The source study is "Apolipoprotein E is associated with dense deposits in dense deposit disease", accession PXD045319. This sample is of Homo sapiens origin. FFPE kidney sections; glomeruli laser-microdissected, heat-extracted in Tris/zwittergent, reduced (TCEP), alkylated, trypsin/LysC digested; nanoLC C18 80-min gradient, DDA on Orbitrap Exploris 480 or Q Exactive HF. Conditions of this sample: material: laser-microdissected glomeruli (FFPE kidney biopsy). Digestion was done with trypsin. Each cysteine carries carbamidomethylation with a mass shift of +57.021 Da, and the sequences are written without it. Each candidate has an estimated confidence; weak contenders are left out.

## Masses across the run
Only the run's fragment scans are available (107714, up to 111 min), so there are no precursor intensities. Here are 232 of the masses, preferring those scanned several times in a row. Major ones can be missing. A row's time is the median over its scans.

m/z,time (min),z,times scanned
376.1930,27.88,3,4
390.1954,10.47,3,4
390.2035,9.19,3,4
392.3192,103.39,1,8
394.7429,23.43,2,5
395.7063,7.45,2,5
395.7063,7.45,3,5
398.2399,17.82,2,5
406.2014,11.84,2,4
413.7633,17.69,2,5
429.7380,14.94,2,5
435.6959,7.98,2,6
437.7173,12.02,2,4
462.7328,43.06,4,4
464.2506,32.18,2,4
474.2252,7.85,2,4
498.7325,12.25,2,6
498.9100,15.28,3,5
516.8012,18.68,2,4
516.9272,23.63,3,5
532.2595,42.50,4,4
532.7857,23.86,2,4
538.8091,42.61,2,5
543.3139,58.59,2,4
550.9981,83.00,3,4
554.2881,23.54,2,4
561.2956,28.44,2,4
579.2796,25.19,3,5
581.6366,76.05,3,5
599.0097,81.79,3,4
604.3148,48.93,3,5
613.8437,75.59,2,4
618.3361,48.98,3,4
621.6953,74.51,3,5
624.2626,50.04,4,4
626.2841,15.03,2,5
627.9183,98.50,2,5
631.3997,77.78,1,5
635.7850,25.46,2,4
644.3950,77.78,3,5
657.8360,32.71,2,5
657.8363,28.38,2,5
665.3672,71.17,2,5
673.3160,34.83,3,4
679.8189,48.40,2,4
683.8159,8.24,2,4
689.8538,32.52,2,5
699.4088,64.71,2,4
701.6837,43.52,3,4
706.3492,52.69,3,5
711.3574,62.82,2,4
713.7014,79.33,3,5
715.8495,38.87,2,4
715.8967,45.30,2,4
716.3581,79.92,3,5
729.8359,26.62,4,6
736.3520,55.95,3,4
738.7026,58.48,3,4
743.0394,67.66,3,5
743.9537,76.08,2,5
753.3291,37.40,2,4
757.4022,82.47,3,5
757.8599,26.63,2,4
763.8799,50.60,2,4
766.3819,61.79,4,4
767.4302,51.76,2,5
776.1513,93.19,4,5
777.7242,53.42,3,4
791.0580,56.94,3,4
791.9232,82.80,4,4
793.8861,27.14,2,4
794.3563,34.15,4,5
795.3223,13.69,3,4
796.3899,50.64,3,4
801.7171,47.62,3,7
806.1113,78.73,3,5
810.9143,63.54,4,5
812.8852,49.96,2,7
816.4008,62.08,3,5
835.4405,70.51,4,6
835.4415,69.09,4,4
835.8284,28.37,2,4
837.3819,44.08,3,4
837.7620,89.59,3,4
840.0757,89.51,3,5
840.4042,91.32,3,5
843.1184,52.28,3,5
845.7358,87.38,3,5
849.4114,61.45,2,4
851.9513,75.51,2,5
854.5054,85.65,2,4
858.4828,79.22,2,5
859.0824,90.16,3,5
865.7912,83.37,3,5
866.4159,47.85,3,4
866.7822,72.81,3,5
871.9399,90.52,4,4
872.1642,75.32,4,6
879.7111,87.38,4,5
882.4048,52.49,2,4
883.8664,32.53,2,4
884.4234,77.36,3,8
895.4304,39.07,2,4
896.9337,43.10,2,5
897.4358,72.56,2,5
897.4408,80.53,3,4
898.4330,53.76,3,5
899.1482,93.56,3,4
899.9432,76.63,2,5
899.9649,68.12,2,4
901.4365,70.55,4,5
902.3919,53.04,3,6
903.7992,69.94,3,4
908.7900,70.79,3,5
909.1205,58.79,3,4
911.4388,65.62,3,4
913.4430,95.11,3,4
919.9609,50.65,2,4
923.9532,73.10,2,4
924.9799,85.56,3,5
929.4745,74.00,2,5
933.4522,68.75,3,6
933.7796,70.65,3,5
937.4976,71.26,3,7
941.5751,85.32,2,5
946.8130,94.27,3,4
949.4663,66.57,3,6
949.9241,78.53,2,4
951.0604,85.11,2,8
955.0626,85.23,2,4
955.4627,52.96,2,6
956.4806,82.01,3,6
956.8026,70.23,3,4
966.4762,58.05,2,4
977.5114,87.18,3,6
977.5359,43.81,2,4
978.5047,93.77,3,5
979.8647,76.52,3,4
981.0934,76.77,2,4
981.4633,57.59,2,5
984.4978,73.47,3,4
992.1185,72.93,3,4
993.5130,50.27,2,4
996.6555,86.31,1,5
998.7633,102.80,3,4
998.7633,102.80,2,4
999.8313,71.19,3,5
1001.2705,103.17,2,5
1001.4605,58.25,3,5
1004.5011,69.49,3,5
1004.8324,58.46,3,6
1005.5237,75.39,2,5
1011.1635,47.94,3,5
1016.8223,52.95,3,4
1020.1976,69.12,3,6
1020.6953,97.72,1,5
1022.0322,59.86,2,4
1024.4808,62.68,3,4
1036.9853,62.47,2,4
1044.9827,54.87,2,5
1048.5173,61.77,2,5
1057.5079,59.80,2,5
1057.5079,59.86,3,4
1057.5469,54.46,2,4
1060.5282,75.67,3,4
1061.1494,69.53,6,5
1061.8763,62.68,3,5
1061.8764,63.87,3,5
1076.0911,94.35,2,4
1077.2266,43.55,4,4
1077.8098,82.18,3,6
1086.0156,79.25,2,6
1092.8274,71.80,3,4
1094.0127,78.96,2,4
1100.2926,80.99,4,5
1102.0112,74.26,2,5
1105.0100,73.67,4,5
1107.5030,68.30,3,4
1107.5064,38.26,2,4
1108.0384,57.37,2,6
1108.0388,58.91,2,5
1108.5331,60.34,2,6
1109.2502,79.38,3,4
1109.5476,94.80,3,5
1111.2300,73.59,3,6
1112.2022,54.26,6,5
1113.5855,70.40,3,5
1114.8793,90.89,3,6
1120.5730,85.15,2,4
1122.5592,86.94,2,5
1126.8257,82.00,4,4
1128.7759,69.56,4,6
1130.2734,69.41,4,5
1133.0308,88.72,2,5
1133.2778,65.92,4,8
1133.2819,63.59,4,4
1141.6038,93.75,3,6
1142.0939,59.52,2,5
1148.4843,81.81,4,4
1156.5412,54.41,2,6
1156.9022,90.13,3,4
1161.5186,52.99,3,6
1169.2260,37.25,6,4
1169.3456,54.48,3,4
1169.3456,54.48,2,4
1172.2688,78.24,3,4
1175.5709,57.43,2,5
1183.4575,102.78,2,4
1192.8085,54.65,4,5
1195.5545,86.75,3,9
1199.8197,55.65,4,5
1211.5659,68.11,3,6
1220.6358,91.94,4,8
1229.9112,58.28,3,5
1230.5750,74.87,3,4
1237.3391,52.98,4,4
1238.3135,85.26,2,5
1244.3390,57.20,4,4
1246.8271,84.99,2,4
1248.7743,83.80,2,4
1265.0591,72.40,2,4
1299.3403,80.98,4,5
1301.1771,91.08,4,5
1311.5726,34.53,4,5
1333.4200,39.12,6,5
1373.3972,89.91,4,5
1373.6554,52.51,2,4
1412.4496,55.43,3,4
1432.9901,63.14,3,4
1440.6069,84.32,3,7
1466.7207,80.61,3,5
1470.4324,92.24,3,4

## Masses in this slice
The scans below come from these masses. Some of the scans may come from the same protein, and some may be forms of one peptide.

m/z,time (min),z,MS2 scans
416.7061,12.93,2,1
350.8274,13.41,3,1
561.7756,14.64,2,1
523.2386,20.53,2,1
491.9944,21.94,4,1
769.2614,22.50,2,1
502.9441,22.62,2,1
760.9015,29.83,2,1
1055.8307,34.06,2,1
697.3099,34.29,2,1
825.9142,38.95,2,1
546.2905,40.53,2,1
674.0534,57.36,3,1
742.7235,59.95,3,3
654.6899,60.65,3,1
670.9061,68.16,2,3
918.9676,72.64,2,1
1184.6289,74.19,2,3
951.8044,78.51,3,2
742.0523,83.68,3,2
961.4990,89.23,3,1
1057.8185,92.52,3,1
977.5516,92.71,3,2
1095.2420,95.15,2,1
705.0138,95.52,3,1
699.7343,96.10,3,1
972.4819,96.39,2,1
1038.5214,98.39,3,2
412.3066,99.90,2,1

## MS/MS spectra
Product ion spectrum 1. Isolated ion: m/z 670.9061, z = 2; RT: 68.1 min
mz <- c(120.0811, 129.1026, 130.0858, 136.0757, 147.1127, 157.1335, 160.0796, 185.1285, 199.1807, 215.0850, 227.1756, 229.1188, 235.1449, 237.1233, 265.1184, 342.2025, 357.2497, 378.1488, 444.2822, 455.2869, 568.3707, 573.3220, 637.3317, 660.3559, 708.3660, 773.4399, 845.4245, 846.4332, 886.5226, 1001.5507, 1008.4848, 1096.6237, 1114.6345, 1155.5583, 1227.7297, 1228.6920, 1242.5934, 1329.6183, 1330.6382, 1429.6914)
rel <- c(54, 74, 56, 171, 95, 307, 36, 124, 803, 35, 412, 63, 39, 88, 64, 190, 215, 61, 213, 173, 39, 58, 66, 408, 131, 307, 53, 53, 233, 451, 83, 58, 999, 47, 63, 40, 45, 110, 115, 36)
Explained peaks: y1 +K (147.1127) | y3 +PI (357.2497) | y4 +S (444.2822) | y5 +E (573.3220) | y6 +S (660.3559) | y7 +I (773.4399) | y8 +L (886.5226) | y9 +D (1001.5507) | y10 +L (1114.6345) | y11 +I (1227.7297) | b2 +II (227.1756) | b4 +LD (455.2869) | b5 +L (568.3707) | y1-H2O (129.1026) | y1-NH3 (130.0858) | y10-H2O (1096.6237) | a2 (199.1807) | internal LD (229.1188) | internal ILD (342.2025)
Proposed sequence: IILDLISESPIK (near certain, 99%)
Protein: Heterogeneous nuclear ribonucleoprotein K (HNRNPK, P61978)

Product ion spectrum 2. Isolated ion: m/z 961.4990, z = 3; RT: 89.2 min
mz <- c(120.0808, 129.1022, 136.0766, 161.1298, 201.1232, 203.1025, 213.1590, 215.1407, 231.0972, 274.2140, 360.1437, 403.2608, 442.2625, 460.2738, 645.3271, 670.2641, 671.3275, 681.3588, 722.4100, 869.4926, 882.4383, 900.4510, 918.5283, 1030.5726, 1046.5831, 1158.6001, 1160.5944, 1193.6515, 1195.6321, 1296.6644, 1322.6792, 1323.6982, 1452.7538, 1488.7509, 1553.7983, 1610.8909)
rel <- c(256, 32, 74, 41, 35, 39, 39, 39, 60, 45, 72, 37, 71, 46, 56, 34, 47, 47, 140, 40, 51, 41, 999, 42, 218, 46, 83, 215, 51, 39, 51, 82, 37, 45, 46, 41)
Explained peaks: y5 (722.4100) | y7 +PV (918.5283) | y8 +Q (1046.5831) | y9 +F (1193.6515) | y10 +E (1322.6792) | b2 +LS (201.1232) | b6 (671.3275) | b8 +QT (900.4510) | b10 +IF (1160.5944) | y1-H2O (129.1022) | b8-H2O (882.4383) | internal TE-CO (203.1025) | internal TI (215.1407) | internal TE (231.0972) | immonium F (120.0808) | immonium Y (136.0766)
Proposed sequence: LSENNIQTIFAVTEEFQPVYK(+42.01)ELK (toss-up, 40%)
Protein: Integrin beta-1 (ITGB1, P05556), if the peptide is right

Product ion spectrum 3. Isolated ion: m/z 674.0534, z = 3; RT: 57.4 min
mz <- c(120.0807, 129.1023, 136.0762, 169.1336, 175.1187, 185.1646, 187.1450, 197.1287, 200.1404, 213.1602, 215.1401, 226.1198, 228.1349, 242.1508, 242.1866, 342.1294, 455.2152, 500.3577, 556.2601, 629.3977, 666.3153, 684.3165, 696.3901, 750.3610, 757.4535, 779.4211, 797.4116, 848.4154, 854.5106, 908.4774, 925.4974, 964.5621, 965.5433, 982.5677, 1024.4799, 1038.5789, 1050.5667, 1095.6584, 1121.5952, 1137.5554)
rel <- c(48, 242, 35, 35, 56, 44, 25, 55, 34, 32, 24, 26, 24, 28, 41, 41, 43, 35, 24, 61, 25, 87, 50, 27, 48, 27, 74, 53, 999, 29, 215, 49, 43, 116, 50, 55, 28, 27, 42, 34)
Explained peaks: y1 +R (175.1187) | y4 +LVL (500.3577) | y5 +Q(+0.98) (629.3977) | y6 +Q (757.4535) | y7 +P (854.5106) | y8 +Q (982.5677) | y9 +I (1095.6584) | b2 +LK (242.1866) | b6 (696.3901) | b8 +TQ (925.4974) | b9 +I (1038.5789) | y8-NH3 (965.5433) | b7-H2O (779.4211) | b8-NH3 (908.4774) | internal LV-CO (185.1646) | internal IT-CO (187.1450) | internal IT-H2O (197.1287) | internal LV (213.1602) | internal IT (215.1401) | internal QP (226.1198) | internal QI (242.1508) | internal PED (342.1294) | internal PEDI (455.2152) | internal PEDIT (556.2601) | internal PEDITQ (684.3165)
Proposed sequence: LKPEDITQIQPQQ(+0.98)LVLR (very likely, 95%)
Protein: Integrin beta-1 (ITGB1, P05556)

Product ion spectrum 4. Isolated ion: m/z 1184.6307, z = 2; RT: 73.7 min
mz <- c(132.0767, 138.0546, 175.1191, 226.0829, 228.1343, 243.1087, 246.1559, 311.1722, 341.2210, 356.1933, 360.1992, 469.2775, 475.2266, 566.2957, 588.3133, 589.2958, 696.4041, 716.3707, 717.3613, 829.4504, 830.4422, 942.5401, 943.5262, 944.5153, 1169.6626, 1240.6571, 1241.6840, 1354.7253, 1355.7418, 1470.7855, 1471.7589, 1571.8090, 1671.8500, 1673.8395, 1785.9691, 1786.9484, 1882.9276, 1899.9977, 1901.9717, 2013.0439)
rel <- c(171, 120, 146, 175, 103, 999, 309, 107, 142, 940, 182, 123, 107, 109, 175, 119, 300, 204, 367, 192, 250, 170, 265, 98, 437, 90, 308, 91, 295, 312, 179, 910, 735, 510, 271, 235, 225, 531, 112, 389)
Explained peaks: y1 +R (175.1191) | y2 +A (246.1559) | y3 +N (360.1992) | y4 +D (475.2266) | y5 +I (588.3133) | y6 +Q (716.3707) | y7 +L (829.4504) | y8 +L (942.5401) | y10 +NI (1169.6626) | y12 +N(+0.98)A (1355.7418) | y14 +TD (1571.8090) | y17 +NLT (1899.9977) | y18 +L (2013.0439) | b2 +NQ (243.1087) | b3 +I (356.1933) | b4 +L (469.2775) | b6 +NL (696.4041) | b2-NH3 (226.0829) | b5-NH3 (566.2957) | internal LN (228.1343) | internal ILN (341.2210)
Proposed sequence: NQILNLTTDN(+0.98)ANILLQIDNAR (long shot, 35%) or NQILNLTTDNAN(+0.98)ILLQIDNAR (long shot, 20%) or NQILNLTTDNANILLQ(+0.98)IDNAR (long shot, 10%)
The site of the modification is ambiguous.
Protein: Keratin, type I cytoskeletal 10 (KRT10, P13645) (or a close relative), a common contaminant, if the peptide is right

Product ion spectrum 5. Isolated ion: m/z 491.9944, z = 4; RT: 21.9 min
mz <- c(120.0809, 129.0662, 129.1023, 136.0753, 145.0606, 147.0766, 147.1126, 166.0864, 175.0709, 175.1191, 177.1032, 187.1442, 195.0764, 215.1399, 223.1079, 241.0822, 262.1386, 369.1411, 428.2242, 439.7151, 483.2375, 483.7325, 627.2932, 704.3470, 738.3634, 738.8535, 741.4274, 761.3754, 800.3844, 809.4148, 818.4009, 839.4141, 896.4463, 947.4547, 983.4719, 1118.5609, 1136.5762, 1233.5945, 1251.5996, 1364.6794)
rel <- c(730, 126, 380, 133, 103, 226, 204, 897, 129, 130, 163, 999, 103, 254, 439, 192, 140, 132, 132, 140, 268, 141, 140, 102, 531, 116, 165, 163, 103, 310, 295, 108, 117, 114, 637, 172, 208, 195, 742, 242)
Explained peaks: y1 +K (147.1126) | y6 (741.4274) | y9 +EEH (1136.5762) | y10 +D (1251.5996) | y11 +L (1364.6794) | b2 +TI (215.1399) | y1-H2O (129.1023) | y9-H2O (1118.5609) | y10-H2O (1233.5945) | y12-NH3++ (738.3634) | a2 (187.1442)
Proposed sequence: TIEEQLDEEHLESHKK (very likely, 90%)
Protein: PALM2-AKAP2 fusion protein (PALM2AKAP2, Q9Y2D5)

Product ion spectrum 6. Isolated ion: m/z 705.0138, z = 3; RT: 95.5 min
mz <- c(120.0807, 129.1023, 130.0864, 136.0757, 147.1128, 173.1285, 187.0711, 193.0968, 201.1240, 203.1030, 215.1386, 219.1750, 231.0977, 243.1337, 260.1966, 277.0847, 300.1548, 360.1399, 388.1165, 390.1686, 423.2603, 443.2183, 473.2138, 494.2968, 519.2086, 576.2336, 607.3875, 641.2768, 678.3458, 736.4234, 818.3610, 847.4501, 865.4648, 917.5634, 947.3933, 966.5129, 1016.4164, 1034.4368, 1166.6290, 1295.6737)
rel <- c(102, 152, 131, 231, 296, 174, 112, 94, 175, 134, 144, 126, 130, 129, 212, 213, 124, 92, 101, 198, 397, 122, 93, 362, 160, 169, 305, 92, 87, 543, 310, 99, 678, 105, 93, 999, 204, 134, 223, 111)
Explained peaks: y1 +K (147.1128) | y2 +L (260.1966) | y3 +Y (423.2603) | y4 +A (494.2968) | y6 +EL (736.4234) | y7 +E (865.4648) | y8 +T (966.5129) | y10 +SL (1166.6290) | y11 +E (1295.6737) | b2 +AD (187.0711) | b3 +L (300.1548) | b5 +EM(+15.99) (576.2336) | b7 +Q(+0.98)I (818.3610) | b8 +E (947.3933) | b9 +S (1034.4368) | y1-H2O (129.1023) | y1-NH3 (130.0864) | y7-H2O (847.4501) | b6-CH4SO (641.2768) | b9-H2O (1016.4164) | internal SL-CO (173.1285) | internal SL (201.1240) | internal TE-CO (203.1030) | internal LT (215.1386) | internal TE (231.0977) | internal LE (243.1337) | internal EM(+15.99) (277.0847) | internal TEE (360.1399) | internal LEM(+15.99) (390.1686) | internal LEM(+15.99)Q(+0.98) (519.2086) | immonium Y (136.0757)
Proposed sequence: ADLEM(+15.99)Q(+0.98)IESLTEELAYLK (very likely, 95%)
Protein: Keratin, type I cytoskeletal 10 (KRT10, P13645) (or a close relative), a common contaminant

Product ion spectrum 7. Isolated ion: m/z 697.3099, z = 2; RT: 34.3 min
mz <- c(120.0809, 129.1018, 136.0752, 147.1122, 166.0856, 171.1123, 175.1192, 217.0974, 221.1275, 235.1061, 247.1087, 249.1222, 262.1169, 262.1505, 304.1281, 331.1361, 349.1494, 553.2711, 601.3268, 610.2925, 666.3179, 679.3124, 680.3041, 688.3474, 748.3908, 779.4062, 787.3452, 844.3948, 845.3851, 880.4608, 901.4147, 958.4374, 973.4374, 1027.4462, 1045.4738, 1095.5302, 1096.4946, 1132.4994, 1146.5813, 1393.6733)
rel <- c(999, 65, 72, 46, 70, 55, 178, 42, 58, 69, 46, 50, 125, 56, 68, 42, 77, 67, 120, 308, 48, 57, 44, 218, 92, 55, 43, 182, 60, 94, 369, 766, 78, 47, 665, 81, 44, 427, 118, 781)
Explained peaks: y1 +R (175.1192) | y2 +S (262.1505) | y5 +GSF (553.2711) | y6 +G (610.2925) | y8 +FS (844.3948) | y9 +G (901.4147) | y10 +G (958.4374) | y11 +S (1045.4738) | y12 +S (1132.4994) | b3 +GGF (262.1169) | b4 +S (349.1494) | y7-H2O (679.3124) | y7-NH3 (680.3041) | b4-H2O (331.1361) | internal FS-H2O (217.0974) | internal FS (235.1061) | immonium F (120.0809)
Proposed sequence: GGFSSGGFSGGSFSR (near certain, 99%)
Protein: Keratin, type I cytoskeletal 10 (KRT10, P13645) (or a close relative), a common contaminant

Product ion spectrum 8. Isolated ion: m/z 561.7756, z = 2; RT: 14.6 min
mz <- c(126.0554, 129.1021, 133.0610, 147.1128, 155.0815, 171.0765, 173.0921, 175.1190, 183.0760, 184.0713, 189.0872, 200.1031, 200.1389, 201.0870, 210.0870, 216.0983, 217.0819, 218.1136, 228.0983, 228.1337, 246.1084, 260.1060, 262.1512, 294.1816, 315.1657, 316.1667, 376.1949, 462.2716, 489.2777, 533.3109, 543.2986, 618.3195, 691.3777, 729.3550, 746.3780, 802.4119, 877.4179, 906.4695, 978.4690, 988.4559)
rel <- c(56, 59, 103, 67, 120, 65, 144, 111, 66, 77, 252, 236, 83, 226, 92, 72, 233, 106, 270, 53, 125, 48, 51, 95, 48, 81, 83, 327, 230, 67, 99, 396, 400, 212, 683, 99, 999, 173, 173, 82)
Explained peaks: y1 +K (147.1128) | y2 +F (294.1816) | y4 +PA (462.2716) | y5 +A (533.3109) | y7 +GT (691.3777) | y9 +SQ (906.4695) | b2 +SE (217.0819) | y1-H2O (129.1021) | y8-NH3 (802.4119) | a2 (189.0872) | internal PAF (316.1667)
Proposed sequence: SESQGTAPAFK (near certain, 99%)
Protein: Myosin light chain kinase, smooth muscle (MYLK, Q15746)

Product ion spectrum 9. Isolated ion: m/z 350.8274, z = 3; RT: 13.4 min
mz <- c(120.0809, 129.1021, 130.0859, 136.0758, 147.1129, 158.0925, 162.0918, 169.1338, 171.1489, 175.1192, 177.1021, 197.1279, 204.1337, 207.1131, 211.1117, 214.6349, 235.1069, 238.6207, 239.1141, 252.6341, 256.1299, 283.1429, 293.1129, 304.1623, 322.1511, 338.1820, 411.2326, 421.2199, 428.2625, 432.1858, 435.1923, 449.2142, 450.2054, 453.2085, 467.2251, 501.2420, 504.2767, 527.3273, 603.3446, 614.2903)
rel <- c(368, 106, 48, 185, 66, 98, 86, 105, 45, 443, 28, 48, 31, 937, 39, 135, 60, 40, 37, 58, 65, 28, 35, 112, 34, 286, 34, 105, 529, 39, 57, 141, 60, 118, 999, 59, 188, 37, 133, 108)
Explained peaks: y1 +R (175.1192) | y2 +Y (338.1820) | y3 +D (453.2085) | b4 (467.2251) | y1-NH3 (158.0925) | y3-H2O (435.1923) | b4-H2O (449.2142) | immonium Y (136.0758)
Proposed sequence: ETHVMDYR (near certain, 98%)
Protein: Proteasome activator complex subunit 2 (PSME2, Q9UL46)

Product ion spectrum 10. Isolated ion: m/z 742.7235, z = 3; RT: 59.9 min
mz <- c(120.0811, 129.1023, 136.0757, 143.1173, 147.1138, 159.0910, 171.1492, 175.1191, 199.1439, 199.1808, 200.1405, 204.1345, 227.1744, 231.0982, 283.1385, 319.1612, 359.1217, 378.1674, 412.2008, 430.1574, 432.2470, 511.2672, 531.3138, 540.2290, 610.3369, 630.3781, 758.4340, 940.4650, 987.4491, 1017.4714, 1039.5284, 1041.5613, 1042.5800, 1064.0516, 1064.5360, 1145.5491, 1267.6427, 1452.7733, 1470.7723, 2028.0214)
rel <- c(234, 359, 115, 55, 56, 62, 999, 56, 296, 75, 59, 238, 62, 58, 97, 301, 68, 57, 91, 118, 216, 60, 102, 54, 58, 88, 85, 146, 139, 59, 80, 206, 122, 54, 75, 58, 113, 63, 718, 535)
Explained peaks: y1 +K (147.1138) | y2 +G (204.1345) | y3 +N(+0.98) (319.1612) | y4 +L (432.2470) | y5 +V (531.3138) | y6 +V (630.3781) | y7 +Q (758.4340) | y9 +PW (1041.5613) | y13 (1470.7723) | y19 (2028.0214) | y20++ +V (1064.0516) | b2 +VV (199.1439) | y1-H2O (129.1023) | a2 (171.1492) | internal AK (200.1405) | internal PGQ (283.1385) | internal GGED (359.1217) | internal PWQ (412.2008) | internal PWQV (511.2672) | internal PWQVV (610.3369) | immonium F (120.0811) | immonium W (159.0910)
Proposed sequence: VVGGEDAKPGQFPWQVVLN(+0.98)GK (near certain, 99%)
Protein: Coagulation factor IX (F9, P00740)

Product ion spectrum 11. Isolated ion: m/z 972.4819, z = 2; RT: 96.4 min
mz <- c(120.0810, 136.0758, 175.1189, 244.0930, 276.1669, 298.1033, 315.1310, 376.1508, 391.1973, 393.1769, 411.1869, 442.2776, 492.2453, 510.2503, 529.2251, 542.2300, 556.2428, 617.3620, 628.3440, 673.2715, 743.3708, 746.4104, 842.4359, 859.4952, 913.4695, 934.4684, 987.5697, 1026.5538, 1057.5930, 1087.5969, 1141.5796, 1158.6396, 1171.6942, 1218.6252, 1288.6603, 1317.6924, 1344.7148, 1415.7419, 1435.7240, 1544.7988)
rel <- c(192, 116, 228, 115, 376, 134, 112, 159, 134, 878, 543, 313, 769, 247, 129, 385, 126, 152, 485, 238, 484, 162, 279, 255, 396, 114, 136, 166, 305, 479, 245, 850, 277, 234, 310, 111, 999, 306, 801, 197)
Explained peaks: y1 +R (175.1189) | y2 +T (276.1669) | y3 +D (391.1973) | y5 +LI (617.3620) | y6 +E (746.4104) | y7 +L (859.4952) | y9 +DL (1087.5969) | y10 +A (1158.6396) | y11 +W (1344.7148) | y12 +A (1415.7419) | y13 +E (1544.7988) | b5 (529.2251) | internal NEA (315.1310)
Proposed sequence: DGLNEAWADLLELIDTR (very likely, 90%)

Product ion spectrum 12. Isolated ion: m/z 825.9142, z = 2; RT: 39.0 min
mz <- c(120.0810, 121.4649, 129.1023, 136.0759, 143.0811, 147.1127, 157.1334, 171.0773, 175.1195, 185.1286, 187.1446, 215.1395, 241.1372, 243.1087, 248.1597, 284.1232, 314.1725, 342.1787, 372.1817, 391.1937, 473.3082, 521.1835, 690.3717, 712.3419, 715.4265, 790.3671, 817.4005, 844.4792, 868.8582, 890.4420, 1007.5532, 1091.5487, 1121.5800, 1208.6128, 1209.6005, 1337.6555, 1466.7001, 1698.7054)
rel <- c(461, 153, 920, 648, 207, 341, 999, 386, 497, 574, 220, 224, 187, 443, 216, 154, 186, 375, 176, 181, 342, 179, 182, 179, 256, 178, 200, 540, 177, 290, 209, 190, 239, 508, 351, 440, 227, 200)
Explained peaks: y1 +K (147.1127) | y4 +GK(+27.99)I (473.3082) | y6 +LE (715.4265) | y7 +E (844.4792) | y9 +NY (1121.5800) | y10 +S (1208.6128) | y11 +E (1337.6555) | y12 +E (1466.7001) | b2 +AL (185.1286) | b3 +E (314.1725) | y1-H2O (129.1023) | a2 (157.1334) | precursor-NH3++ (817.4005) | immonium Y (136.0759)
Proposed sequence: ALEESNYELEGK(+27.99)IK (very likely, 85%)
Protein: Keratin, type I cytoskeletal 10 (KRT10, P13645) (or a close relative), a common contaminant

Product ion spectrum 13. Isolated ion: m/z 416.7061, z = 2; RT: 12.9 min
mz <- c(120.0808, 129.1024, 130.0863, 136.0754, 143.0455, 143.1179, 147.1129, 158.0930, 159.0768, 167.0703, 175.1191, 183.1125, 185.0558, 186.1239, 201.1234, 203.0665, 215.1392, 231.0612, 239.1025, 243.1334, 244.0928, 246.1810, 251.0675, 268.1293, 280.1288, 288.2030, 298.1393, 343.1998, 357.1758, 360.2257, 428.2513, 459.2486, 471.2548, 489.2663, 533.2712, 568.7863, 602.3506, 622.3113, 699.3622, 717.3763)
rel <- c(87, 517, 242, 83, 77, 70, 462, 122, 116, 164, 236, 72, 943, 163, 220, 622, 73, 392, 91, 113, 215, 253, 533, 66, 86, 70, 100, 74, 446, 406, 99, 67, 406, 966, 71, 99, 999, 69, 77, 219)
Explained peaks: y1 +K (147.1129) | y2 +V (246.1810) | y3 +N (360.2257) | y4 +E (489.2663) | y5 +L (602.3506) | y6 +D (717.3763) | b2 +DD (231.0612) | y1-H2O (129.1024) | y1-NH3 (130.0863) | y3-NH3 (343.1998) | y4-H2O (471.2548) | y6-H2O (699.3622) | a2 (203.0665) | internal LE-CO (215.1392) | internal LE (243.1334) | internal EN (244.0928) | internal LEN (357.1758)
Proposed sequence: DDLENVK (near certain, 99%)
Protein: Integrin beta-1 (ITGB1, P05556)

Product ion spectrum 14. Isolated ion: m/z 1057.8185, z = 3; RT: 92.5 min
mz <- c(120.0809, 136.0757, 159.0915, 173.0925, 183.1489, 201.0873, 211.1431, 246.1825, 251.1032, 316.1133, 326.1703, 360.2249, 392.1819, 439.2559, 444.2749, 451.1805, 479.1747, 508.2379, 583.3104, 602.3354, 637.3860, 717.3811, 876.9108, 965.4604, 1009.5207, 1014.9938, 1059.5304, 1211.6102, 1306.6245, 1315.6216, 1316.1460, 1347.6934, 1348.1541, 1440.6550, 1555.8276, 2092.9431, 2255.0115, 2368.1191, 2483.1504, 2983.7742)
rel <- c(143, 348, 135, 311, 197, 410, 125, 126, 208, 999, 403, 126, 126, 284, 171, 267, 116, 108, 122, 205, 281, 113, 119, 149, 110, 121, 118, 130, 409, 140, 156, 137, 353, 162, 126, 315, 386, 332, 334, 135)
Explained peaks: y2 +VK (246.1825) | y3 +N (360.2249) | y6 +DLE (717.3811) | y18 (2255.0115) | y19 +L (2368.1191) | y20 +D (2483.1504) | b2 +AE (201.0873) | b3 +D (316.1133) | b4 +Y (479.1747) | a2 (173.0925) | a4 (451.1805) | internal PID (326.1703) | internal DLY (392.1819) | internal PIDL (439.2559) | immonium Y (136.0757)
Proposed sequence: AEDYPIDLYYLMDLSYS(+27.99)MKDDLENVK (long shot, 20%) or AEDYPIDLYYLMDLS(+27.99)YSMKDDLENVK (long shot, 15%)
The site of the modification is ambiguous.
Protein: Integrin beta-1 (ITGB1, P05556), if the peptide is right

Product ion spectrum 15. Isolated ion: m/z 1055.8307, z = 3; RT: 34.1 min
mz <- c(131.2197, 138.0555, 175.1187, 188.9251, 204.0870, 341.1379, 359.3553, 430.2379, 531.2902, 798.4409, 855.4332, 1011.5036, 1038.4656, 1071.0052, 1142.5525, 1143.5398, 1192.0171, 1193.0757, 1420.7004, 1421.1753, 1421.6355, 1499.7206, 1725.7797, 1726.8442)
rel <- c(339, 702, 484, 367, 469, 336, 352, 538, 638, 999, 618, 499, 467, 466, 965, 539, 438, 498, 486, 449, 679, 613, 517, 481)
Explained peaks: none
Proposed sequence: no reliable match

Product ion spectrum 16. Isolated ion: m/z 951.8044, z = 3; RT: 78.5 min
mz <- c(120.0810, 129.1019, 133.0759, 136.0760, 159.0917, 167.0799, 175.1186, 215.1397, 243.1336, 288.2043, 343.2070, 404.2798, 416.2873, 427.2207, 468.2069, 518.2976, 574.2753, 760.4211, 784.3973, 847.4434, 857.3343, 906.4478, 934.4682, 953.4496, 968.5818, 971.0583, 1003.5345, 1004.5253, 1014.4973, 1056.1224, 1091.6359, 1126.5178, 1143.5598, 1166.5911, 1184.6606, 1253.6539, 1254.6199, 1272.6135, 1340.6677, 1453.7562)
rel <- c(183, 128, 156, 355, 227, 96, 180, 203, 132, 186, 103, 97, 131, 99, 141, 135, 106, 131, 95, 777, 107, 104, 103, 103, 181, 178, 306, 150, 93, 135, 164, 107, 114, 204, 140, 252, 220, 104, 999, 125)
Explained peaks: y1 +R (175.1186) | y2 +L (288.2043) | y4 +TE (518.2976) | y6 +EI (760.4211) | y7 +S (847.4434) | y8 +K(+27.99) (1003.5345) | y9 +Y (1166.5911) | y10 +S (1253.6539) | y11 +S (1340.6677) | y12 +I (1453.7562) | b2 +EL (243.1336) | b5 +TTE (574.2753) | b10 (1143.5598) | b11 +E (1272.6135) | b4-H2O (427.2207) | b10-NH3 (1126.5178) | a2 (215.1397) | immonium Y (136.0760)
Proposed sequence: ELTTEIDNNIEQISSYK(+27.99)SEITELR (very likely, 90%)
Protein: Keratin, type I cytoskeletal 10 (KRT10, P13645) (or a close relative), a common contaminant

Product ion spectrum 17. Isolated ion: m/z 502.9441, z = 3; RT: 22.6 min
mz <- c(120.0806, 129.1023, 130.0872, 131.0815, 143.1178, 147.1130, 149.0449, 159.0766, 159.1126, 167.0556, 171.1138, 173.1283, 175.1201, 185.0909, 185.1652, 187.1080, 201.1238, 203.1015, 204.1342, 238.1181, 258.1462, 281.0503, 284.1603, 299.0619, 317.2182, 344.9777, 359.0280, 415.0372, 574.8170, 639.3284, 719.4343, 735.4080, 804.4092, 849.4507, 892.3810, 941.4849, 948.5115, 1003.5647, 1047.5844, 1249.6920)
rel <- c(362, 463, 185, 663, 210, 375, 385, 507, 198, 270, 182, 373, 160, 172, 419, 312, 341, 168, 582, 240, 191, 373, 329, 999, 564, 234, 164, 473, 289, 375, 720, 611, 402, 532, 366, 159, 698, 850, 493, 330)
Explained peaks: y1 +K (147.1130) | y2 +G (204.1342) | y6 (735.4080) | y7 +N (849.4507) | y8 +V (948.5115) | y9 +V (1047.5844) | y10++ +T (574.8170) | y11 +T (1249.6920) | b2 +SA (159.0766) | b3 +V (258.1462) | y1-H2O (129.1023) | y1-NH3 (130.0872) | y2-NH3 (187.1080) | a2 (131.0815)
Proposed sequence: SAVTTVVNPK(+14.02)YEGK (likely, 65%) or SAVTTVVNPKYE(+14.02)GK (long shot, 20%)
The site of the modification is ambiguous.
Protein: Integrin beta-1 (ITGB1, P05556)

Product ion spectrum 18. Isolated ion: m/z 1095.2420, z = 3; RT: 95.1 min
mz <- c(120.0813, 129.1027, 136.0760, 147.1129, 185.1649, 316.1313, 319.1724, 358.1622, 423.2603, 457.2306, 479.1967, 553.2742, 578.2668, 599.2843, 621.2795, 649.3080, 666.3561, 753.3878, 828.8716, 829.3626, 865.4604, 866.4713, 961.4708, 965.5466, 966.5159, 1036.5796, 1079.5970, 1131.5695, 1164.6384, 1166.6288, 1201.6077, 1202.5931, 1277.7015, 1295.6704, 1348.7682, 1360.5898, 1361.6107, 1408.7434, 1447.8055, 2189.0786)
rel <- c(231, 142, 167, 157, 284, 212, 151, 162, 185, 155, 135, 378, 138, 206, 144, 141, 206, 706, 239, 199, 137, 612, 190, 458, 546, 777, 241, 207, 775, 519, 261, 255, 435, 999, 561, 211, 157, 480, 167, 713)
Explained peaks: y1 +K (147.1129) | y3 +YL (423.2603) | y7 (865.4604) | y8 +T (966.5159) | y9 +L (1079.5970) | y10 +S (1166.6288) | y11 +E (1295.6704) | y12 +I (1408.7434) | y1-H2O (129.1027) | internal LDE (358.1622) | internal VLDE (457.2306) | immonium Y (136.0760) | y7 isotope (866.4713)
Proposed sequence: RVLDELTLTKADLEM(+15.99)Q(+0.98)IESLTEELAYLK at M+2 (very likely, 85%) or RVLDELTLTKADLEM(+15.99)QIESLTEELAYLK at M+3 (long shot, 5%)
Either deamidation, or the instrument picked a heavier isotope.
Protein: Keratin, type I cytoskeletal 10 (KRT10, P13645) (or a close relative), a common contaminant

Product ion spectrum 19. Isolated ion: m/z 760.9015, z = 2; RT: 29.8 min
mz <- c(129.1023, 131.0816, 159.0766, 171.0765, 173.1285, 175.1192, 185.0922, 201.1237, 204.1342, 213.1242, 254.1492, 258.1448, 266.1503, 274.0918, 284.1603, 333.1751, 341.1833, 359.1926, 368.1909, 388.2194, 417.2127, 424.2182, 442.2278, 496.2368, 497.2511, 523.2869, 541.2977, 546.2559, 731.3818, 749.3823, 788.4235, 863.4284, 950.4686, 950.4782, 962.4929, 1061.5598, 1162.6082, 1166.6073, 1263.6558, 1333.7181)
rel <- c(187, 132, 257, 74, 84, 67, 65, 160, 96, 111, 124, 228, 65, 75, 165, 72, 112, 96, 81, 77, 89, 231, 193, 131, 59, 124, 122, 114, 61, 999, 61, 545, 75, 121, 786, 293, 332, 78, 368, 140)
Explained peaks: y2 +GK (204.1342) | y3 +E (333.1751) | y4 +Y (496.2368) | y6 +PK(+27.99) (749.3823) | y7 +N (863.4284) | y8 +V (962.4929) | y9 +V (1061.5598) | y10 +T (1162.6082) | y11 +T (1263.6558) | b2 +SA (159.0766) | b3 +V (258.1448) | b4 +T (359.1926) | y1-H2O (129.1023) | b4-H2O (341.1833) | b5-H2O (442.2278) | b6-H2O (541.2977) | a2 (131.0816) | internal VT-CO (173.1285) | internal VT (201.1237) | internal PK(+27.99) (254.1492) | internal NPK(+27.99) (368.1909) | internal PK(+27.99)Y (417.2127) | internal PK(+27.99)YE (546.2559)
Proposed sequence: SAVTTVVNPK(+27.99)YEGK (very likely, 90%)
Protein: Integrin beta-1 (ITGB1, P05556)

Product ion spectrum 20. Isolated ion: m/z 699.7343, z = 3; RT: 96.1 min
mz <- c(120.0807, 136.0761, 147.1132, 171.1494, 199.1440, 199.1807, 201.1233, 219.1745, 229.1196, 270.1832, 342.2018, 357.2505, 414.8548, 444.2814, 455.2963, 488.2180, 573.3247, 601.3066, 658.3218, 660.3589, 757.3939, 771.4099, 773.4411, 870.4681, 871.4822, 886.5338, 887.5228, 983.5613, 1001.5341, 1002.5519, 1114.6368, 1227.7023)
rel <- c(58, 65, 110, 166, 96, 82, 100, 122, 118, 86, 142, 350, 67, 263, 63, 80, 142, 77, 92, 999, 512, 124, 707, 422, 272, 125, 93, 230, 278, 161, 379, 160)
Relative to scan 1, the neutral mass is about 756.38 Da heavier. The peaks in common include that scan's y1, y3, y4, y5, y6, y7, y8 and y10. Moved by the same mass: scan 1's b2 to 983.5613 (b8 here).
Explained peaks: y1 +K (147.1132) | y3 +PI (357.2505) | y4 +S (444.2814) | y5 +E (573.3247) | y6 +S (660.3589) | y7 +I (773.4411) | y8 +L (886.5338) | y10 +LD (1114.6368) | b2 +VV (199.1440) | b4 +EC (488.2180) | b5 +I (601.3066) | b6 +K(+27.99) (757.3939) | b7 +I (870.4681) | b8 +I (983.5613) | a2 (171.1494) | internal IS (201.1233) | internal VE (229.1196) | internal IK(+27.99) (270.1832) | internal ILD (342.2018)
Proposed sequence: VVECIK(+27.99)IILDLISESPIK (very likely, 90%)
Protein: Heterogeneous nuclear ribonucleoprotein K (HNRNPK, P61978)

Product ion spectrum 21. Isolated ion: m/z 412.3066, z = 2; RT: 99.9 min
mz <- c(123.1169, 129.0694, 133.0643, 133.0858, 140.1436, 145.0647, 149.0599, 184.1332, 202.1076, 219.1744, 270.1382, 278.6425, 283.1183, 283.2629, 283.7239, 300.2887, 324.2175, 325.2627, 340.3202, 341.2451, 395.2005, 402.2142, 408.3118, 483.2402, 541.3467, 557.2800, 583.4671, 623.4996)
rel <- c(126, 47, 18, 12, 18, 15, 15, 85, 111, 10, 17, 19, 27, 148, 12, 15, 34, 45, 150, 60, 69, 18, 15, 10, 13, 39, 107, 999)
Explained peaks: none
Proposed sequence: no reliable match

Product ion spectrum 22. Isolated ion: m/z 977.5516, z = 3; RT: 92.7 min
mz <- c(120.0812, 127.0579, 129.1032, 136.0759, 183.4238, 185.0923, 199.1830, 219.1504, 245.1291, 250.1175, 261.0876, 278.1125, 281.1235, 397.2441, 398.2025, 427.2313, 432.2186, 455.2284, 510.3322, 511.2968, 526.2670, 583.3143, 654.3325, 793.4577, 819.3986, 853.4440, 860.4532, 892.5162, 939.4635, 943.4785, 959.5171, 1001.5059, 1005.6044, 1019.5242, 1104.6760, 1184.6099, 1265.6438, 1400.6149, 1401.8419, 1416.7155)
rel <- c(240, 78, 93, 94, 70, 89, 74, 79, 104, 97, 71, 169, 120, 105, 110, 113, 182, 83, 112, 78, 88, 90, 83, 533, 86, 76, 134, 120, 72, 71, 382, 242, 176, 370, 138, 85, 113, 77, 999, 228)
Explained peaks: y5 (583.3143) | y7 +PL (793.4577) | y8 +V (892.5162) | y9 +L (1005.6044) | y10 +V (1104.6760) | y13 +PSL (1401.8419) | b7 (819.3986) | b9 +SL (1019.5242) | b13 (1416.7155) | y1-H2O (129.1032) | b4-H2O (455.2284) | b5-H2O (526.2670) | b6-H2O (654.3325) | b9-H2O (1001.5059) | internal PS (185.0923) | internal PF (245.1291) | internal VLPS (397.2441) | internal PSNV (398.2025) | immonium F (120.0812)
Proposed sequence: EPFVAQFSLPSNVLPSLVLVPLHTTPK (very likely, 90%)
Protein: Deoxyribonuclease-1-like 1 (DNASE1L1, P49184)

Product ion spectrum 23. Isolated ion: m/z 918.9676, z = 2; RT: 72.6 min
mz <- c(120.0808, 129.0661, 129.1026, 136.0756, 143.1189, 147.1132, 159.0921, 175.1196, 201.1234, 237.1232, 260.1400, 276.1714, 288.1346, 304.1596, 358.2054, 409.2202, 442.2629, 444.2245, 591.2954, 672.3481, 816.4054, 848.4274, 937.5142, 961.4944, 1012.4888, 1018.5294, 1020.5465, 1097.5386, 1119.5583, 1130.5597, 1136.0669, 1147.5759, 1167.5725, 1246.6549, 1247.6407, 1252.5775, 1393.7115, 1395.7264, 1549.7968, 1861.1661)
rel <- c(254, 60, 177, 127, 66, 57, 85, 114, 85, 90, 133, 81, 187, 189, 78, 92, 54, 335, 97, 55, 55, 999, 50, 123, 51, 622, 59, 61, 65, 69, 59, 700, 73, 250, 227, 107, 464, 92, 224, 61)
Explained peaks: y1 +R (175.1196) | y3 +FS (409.2202) | y7 (848.4274) | y9 +GL (1018.5294) | y10 +E (1147.5759) | y11 +V (1246.6549) | y12 +F (1393.7115) | y13 +K(+27.99) (1549.7968) | b2 +TW (288.1346) | b3 +K(+27.99) (444.2245) | b4 +F (591.2954) | y10-NH3 (1130.5597) | b5-H2O (672.3481) | a2 (260.1400) | immonium F (120.0808) | immonium W (159.0921)
Proposed sequence: TWK(+27.99)FVEGLPINDFSR (very likely, 90%)
Protein: Malate dehydrogenase, cytoplasmic (MDH1, P40925)

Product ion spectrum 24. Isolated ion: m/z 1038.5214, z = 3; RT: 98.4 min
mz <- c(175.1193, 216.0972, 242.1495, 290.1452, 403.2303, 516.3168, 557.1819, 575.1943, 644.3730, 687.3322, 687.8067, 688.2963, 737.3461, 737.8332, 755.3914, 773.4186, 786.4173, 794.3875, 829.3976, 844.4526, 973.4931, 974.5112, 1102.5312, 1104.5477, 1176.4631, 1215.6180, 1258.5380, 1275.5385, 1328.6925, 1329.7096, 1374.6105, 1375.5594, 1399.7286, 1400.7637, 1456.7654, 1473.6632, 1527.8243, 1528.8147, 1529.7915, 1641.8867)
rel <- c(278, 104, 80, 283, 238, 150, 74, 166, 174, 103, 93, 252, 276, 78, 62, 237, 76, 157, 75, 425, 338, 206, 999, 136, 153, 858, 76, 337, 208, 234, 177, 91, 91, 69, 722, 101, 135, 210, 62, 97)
Explained peaks: y1 +R (175.1193) | y2 +D (290.1452) | y3 +L (403.2303) | y4 +L (516.3168) | y5 +Q (644.3730) | y6 +E (773.4186) | y7 +A (844.4526) | y8 +E (973.4931) | y9 +E (1102.5312) | y10 +L (1215.6180) | y11 +L (1328.6925) | y12 +A (1399.7286) | y13 +G (1456.7654) | y14 +A (1527.8243) | b2 +SQ (216.0972) | b5 +DDE (575.1943) | b12 (1176.4631) | b13 +V (1275.5385) | b14 +V (1374.6105) | b15 +V (1473.6632) | y6-H2O (755.3914) | b5-H2O (557.1819) | internal QL (242.1495) | y14 isotope (1528.8147)
Proposed sequence: SQDDEIGDGTTGVVVLAGALLEEAEQLLDR (near certain, 99%)
Protein: T-complex protein 1 subunit epsilon (CCT5, P48643)

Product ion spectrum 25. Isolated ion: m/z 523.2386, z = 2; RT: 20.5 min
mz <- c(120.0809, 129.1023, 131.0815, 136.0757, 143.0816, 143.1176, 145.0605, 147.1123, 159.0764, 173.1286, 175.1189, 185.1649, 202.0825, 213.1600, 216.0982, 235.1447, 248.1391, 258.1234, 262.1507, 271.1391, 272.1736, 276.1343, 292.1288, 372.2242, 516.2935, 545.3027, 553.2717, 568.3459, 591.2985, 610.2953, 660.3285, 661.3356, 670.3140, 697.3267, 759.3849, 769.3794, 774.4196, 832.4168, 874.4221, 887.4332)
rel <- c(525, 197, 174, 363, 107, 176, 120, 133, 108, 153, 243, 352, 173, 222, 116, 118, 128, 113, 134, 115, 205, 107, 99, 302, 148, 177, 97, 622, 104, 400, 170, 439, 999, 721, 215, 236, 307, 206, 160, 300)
Against scan 7, this peptide measures about 348.14 Da lighter. Shared peaks include that scan's y1, y2, y5 and y6. Moved by the same mass: scan 7's y11 to 697.3267 (y7 here).
Explained peaks: y1 +R (175.1189) | y2 +S (262.1507) | y5 +GSF (553.2717) | y6 +G (610.2953) | y7 +S (697.3267) | b2 +SG (145.0605) | b3 +G (202.0825) | internal GFS (292.1288) | immonium F (120.0809)
Proposed sequence: SGGFSGGSFSR (near certain, 99%)
Protein: Keratin, type I cytoskeletal 10 (KRT10, P13645) (or a close relative), a common contaminant

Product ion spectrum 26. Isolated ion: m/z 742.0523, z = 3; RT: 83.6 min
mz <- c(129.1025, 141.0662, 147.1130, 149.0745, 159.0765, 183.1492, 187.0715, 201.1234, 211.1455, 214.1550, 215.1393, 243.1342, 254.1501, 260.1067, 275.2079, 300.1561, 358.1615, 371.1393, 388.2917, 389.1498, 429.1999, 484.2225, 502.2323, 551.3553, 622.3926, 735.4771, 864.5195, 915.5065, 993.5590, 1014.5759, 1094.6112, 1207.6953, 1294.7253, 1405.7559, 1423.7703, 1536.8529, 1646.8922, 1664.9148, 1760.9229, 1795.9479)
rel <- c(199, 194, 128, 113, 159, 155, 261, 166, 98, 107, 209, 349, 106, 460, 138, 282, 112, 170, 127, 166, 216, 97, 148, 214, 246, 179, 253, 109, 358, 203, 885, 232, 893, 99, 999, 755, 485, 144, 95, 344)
Against scan 6, this peptide measures about 111.12 Da heavier. The peaks in common include that scan's b2, b3 and y1.
Explained peaks: y1 +K (147.1130) | y2 +K (275.2079) | y3 +L (388.2917) | y4 +Y (551.3553) | y5 +A (622.3926) | y6 +L (735.4771) | y7 +E (864.5195) | y8 +E (993.5590) | y9 +T (1094.6112) | y10 +L (1207.6953) | y11 +S (1294.7253) | y12 +E (1423.7703) | y13 +I (1536.8529) | y14 +Q (1664.9148) | y15 +M (1795.9479) | b2 +AD (187.0715) | b3 +L (300.1561) | b4 +E (429.1999) | y1-H2O (129.1025) | y12-H2O (1405.7559) | y14-H2O (1646.8922) | a2 (159.0765) | internal SL (201.1234) | internal LT (215.1393) | internal LE (243.1342) | internal MQ (260.1067) | internal DLE (358.1615) | internal EMQ-H2O (371.1393) | internal EMQ (389.1498) | internal LEMQ (502.2323)
Proposed sequence: ADLEMQIESLTEELAYLKK (near certain, 99%)
Protein: Keratin, type I cytoskeletal 10 (KRT10, P13645) (or a close relative), a common contaminant

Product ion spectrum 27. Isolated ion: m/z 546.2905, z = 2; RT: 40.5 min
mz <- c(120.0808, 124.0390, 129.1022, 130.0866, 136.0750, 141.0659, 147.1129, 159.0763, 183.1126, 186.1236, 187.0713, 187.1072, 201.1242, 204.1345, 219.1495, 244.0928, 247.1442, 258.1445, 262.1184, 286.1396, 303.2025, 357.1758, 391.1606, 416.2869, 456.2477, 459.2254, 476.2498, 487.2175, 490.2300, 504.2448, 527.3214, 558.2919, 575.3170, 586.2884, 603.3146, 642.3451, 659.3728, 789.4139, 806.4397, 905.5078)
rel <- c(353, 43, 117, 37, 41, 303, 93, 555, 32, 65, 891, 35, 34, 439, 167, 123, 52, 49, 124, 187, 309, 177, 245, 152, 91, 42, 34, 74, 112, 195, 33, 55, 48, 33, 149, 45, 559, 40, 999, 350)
Explained peaks: y1 +K (147.1129) | y2 +G (204.1345) | y3 +V (303.2025) | y4 +L (416.2869) | y6 +NE (659.3728) | y7 +F (806.4397) | y8 +V (905.5078) | b2 +GE (187.0713) | b3 +V (286.1396) | y1-H2O (129.1022) | y1-NH3 (130.0866) | y2-H2O (186.1236) | y2-NH3 (187.1072) | y5-H2O (527.3214) | y6-NH3 (642.3451) | y7-NH3 (789.4139) | a2 (159.0763) | a3 (258.1445) | internal VF-CO (219.1495) | internal NE (244.0928) | internal VF (247.1442) | internal FN (262.1184) | internal NEL (357.1758) | internal FNE (391.1606) | internal NELV (456.2477) | internal EVFN (490.2300) | internal FNEL (504.2448) | immonium F (120.0808)
Proposed sequence: GEVFNELVGK (near certain, 99%)
Protein: Integrin beta-1 (ITGB1, P05556)

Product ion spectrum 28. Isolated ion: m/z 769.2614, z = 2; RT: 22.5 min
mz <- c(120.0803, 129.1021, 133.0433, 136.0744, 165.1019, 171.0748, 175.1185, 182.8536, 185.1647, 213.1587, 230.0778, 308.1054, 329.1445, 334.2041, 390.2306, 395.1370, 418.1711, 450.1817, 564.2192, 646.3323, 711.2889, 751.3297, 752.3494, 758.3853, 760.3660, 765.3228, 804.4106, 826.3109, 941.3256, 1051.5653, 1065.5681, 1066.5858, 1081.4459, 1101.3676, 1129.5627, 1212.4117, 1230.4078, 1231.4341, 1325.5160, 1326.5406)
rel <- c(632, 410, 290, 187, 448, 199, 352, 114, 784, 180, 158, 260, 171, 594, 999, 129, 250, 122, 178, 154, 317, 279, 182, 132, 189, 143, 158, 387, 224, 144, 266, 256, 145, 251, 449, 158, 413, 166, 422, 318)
Explained peaks: y1 +R (175.1185) | y3 +CD (450.1817) | y4 +N (564.2192) | y5 +F (711.2889) | y6 +N(+0.98) (826.3109) | y7 +D (941.3256) | y8 +C (1101.3676) | y9 +E (1230.4078) | b2 +FC (308.1054) | y9-H2O (1212.4117) | immonium F (120.0803) | immonium C(cam) (133.0433)
Proposed sequence: FCECDN(+0.98)FNCDR (near certain, 99%)
Protein: Integrin beta-1 (ITGB1, P05556)

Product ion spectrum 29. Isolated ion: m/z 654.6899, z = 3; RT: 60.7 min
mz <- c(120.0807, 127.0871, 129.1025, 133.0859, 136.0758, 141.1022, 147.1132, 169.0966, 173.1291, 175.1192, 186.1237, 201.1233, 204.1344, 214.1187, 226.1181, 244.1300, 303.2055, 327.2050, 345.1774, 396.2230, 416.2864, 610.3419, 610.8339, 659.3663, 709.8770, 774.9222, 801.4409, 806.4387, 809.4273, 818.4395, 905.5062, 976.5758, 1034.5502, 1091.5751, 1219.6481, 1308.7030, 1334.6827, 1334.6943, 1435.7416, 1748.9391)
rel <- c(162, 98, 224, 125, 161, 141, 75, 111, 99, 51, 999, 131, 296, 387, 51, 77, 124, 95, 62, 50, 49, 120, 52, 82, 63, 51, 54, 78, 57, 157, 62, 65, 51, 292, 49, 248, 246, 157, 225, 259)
Compared with scan 27, this peptide measures about 870.48 Da heavier. Recurring here: scan 27's y1, y2, y3, y4, y6, y7 and y8.
Explained peaks: y1 +K (147.1132) | y2 +G (204.1344) | y3 +V (303.2055) | y4 +L (416.2864) | y6 +NE (659.3663) | y7 +F (806.4387) | y8 +V (905.5062) | y9 +E (1034.5502) | y10 +G (1091.5751) | y11++ +K (610.3419) | y12 +N(+0.98) (1334.6943) | y13 +T (1435.7416) | y14++ +L (774.9222) | y15++ +S (818.4395) | y16 +L (1748.9391) | b2 +NV (214.1187) | b3 +L (327.2050) | y1-H2O (129.1025) | y15-H2O++ (809.4273) | b4-H2O (396.2230) | a2 (186.1237) | internal LS-CO (173.1291) | internal LS (201.1233) | internal N(+0.98)K (244.1300) | internal TN(+0.98)K (345.1774) | immonium F (120.0807)
Proposed sequence: NVLSLTN(+0.98)KGEVFNELVGK (near certain, 99%)
Protein: Integrin beta-1 (ITGB1, P05556)

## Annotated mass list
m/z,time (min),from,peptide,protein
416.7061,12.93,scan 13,DDLENVK,ITGB1
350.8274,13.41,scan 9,ETHVMDYR,PSME2
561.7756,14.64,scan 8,SESQGTAPAFK,MYLK
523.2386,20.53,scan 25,SGGFSGGSFSR,"KRT10 (or a close relative), a contaminant"
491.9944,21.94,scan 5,TIEEQLDEEHLESHKK,PALM2AKAP2
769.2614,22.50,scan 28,FCECDN(+0.98)FNCDR,ITGB1
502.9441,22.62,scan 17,SAVTTVVNPK(+14.02)YEGK (site uncertain),ITGB1
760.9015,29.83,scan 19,SAVTTVVNPK(+27.99)YEGK,ITGB1
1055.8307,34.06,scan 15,unknown,-
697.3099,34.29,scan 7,GGFSSGGFSGGSFSR,"KRT10 (or a close relative), a contaminant"
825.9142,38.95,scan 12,ALEESNYELEGK(+27.99)IK,"KRT10 (or a close relative), a contaminant"
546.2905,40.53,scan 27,GEVFNELVGK,ITGB1
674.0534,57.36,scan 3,LKPEDITQIQPQQ(+0.98)LVLR,ITGB1
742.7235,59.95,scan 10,VVGGEDAKPGQFPWQVVLN(+0.98)GK,F9
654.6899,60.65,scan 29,NVLSLTN(+0.98)KGEVFNELVGK,ITGB1
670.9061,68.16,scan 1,IILDLISESPIK,HNRNPK
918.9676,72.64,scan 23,TWK(+27.99)FVEGLPINDFSR,MDH1
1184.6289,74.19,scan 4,NQILNLTTDN(+0.98)ANILLQIDNAR (only a guess),"KRT10 (or a close relative), a contaminant, if the peptide is right"
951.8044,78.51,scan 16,ELTTEIDNNIEQISSYK(+27.99)SEITELR,"KRT10 (or a close relative), a contaminant"
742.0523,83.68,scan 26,ADLEMQIESLTEELAYLKK,"KRT10 (or a close relative), a contaminant"
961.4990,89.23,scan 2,LSENNIQTIFAVTEEFQPVYK(+42.01)ELK (only a guess),"ITGB1, if the peptide is right"
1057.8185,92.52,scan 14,AEDYPIDLYYLMDLSYS(+27.99)MKDDLENVK (only a guess),"ITGB1, if the peptide is right"
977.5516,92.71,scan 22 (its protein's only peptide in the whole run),EPFVAQFSLPSNVLPSLVLVPLHTTPK,DNASE1L1 (rests on one peptide)
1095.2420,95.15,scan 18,RVLDELTLTKADLEM(+15.99)Q(+0.98)IESLTEELAYLK at M+2,"KRT10 (or a close relative), a contaminant"
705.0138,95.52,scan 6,ADLEM(+15.99)Q(+0.98)IESLTEELAYLK,"KRT10 (or a close relative), a contaminant"
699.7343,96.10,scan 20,VVECIK(+27.99)IILDLISESPIK,HNRNPK
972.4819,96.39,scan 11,DGLNEAWADLLELIDTR,-
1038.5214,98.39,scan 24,SQDDEIGDGTTGVVVLAGALLEEAEQLLDR,CCT5
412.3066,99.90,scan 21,unknown,-

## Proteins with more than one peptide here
- Scans 1 and 20: 2 peptides of Heterogeneous nuclear ribonucleoprotein K (HNRNPK, P61978). These scans cover residues 202-219 of its 463 residues.
- Scans 3, 13, 17, 19, 27, 28 and 29: 6 peptides of Integrin beta-1 (ITGB1, P05556). These scans cover residues 106-122, 157-163, 221-238, 552-562 and 785-798 of its 798 residues. Scans 2 and 14 may belong here too.
- Scans 6, 7, 12, 16, 18, 25 and 26: 7 peptides of Keratin, type I cytoskeletal 10 (KRT10, P13645), a common contaminant. These scans cover residues 45-59, 166-179, 257-285 and 346-369 of its 584 residues. Scan 4 may belong here too.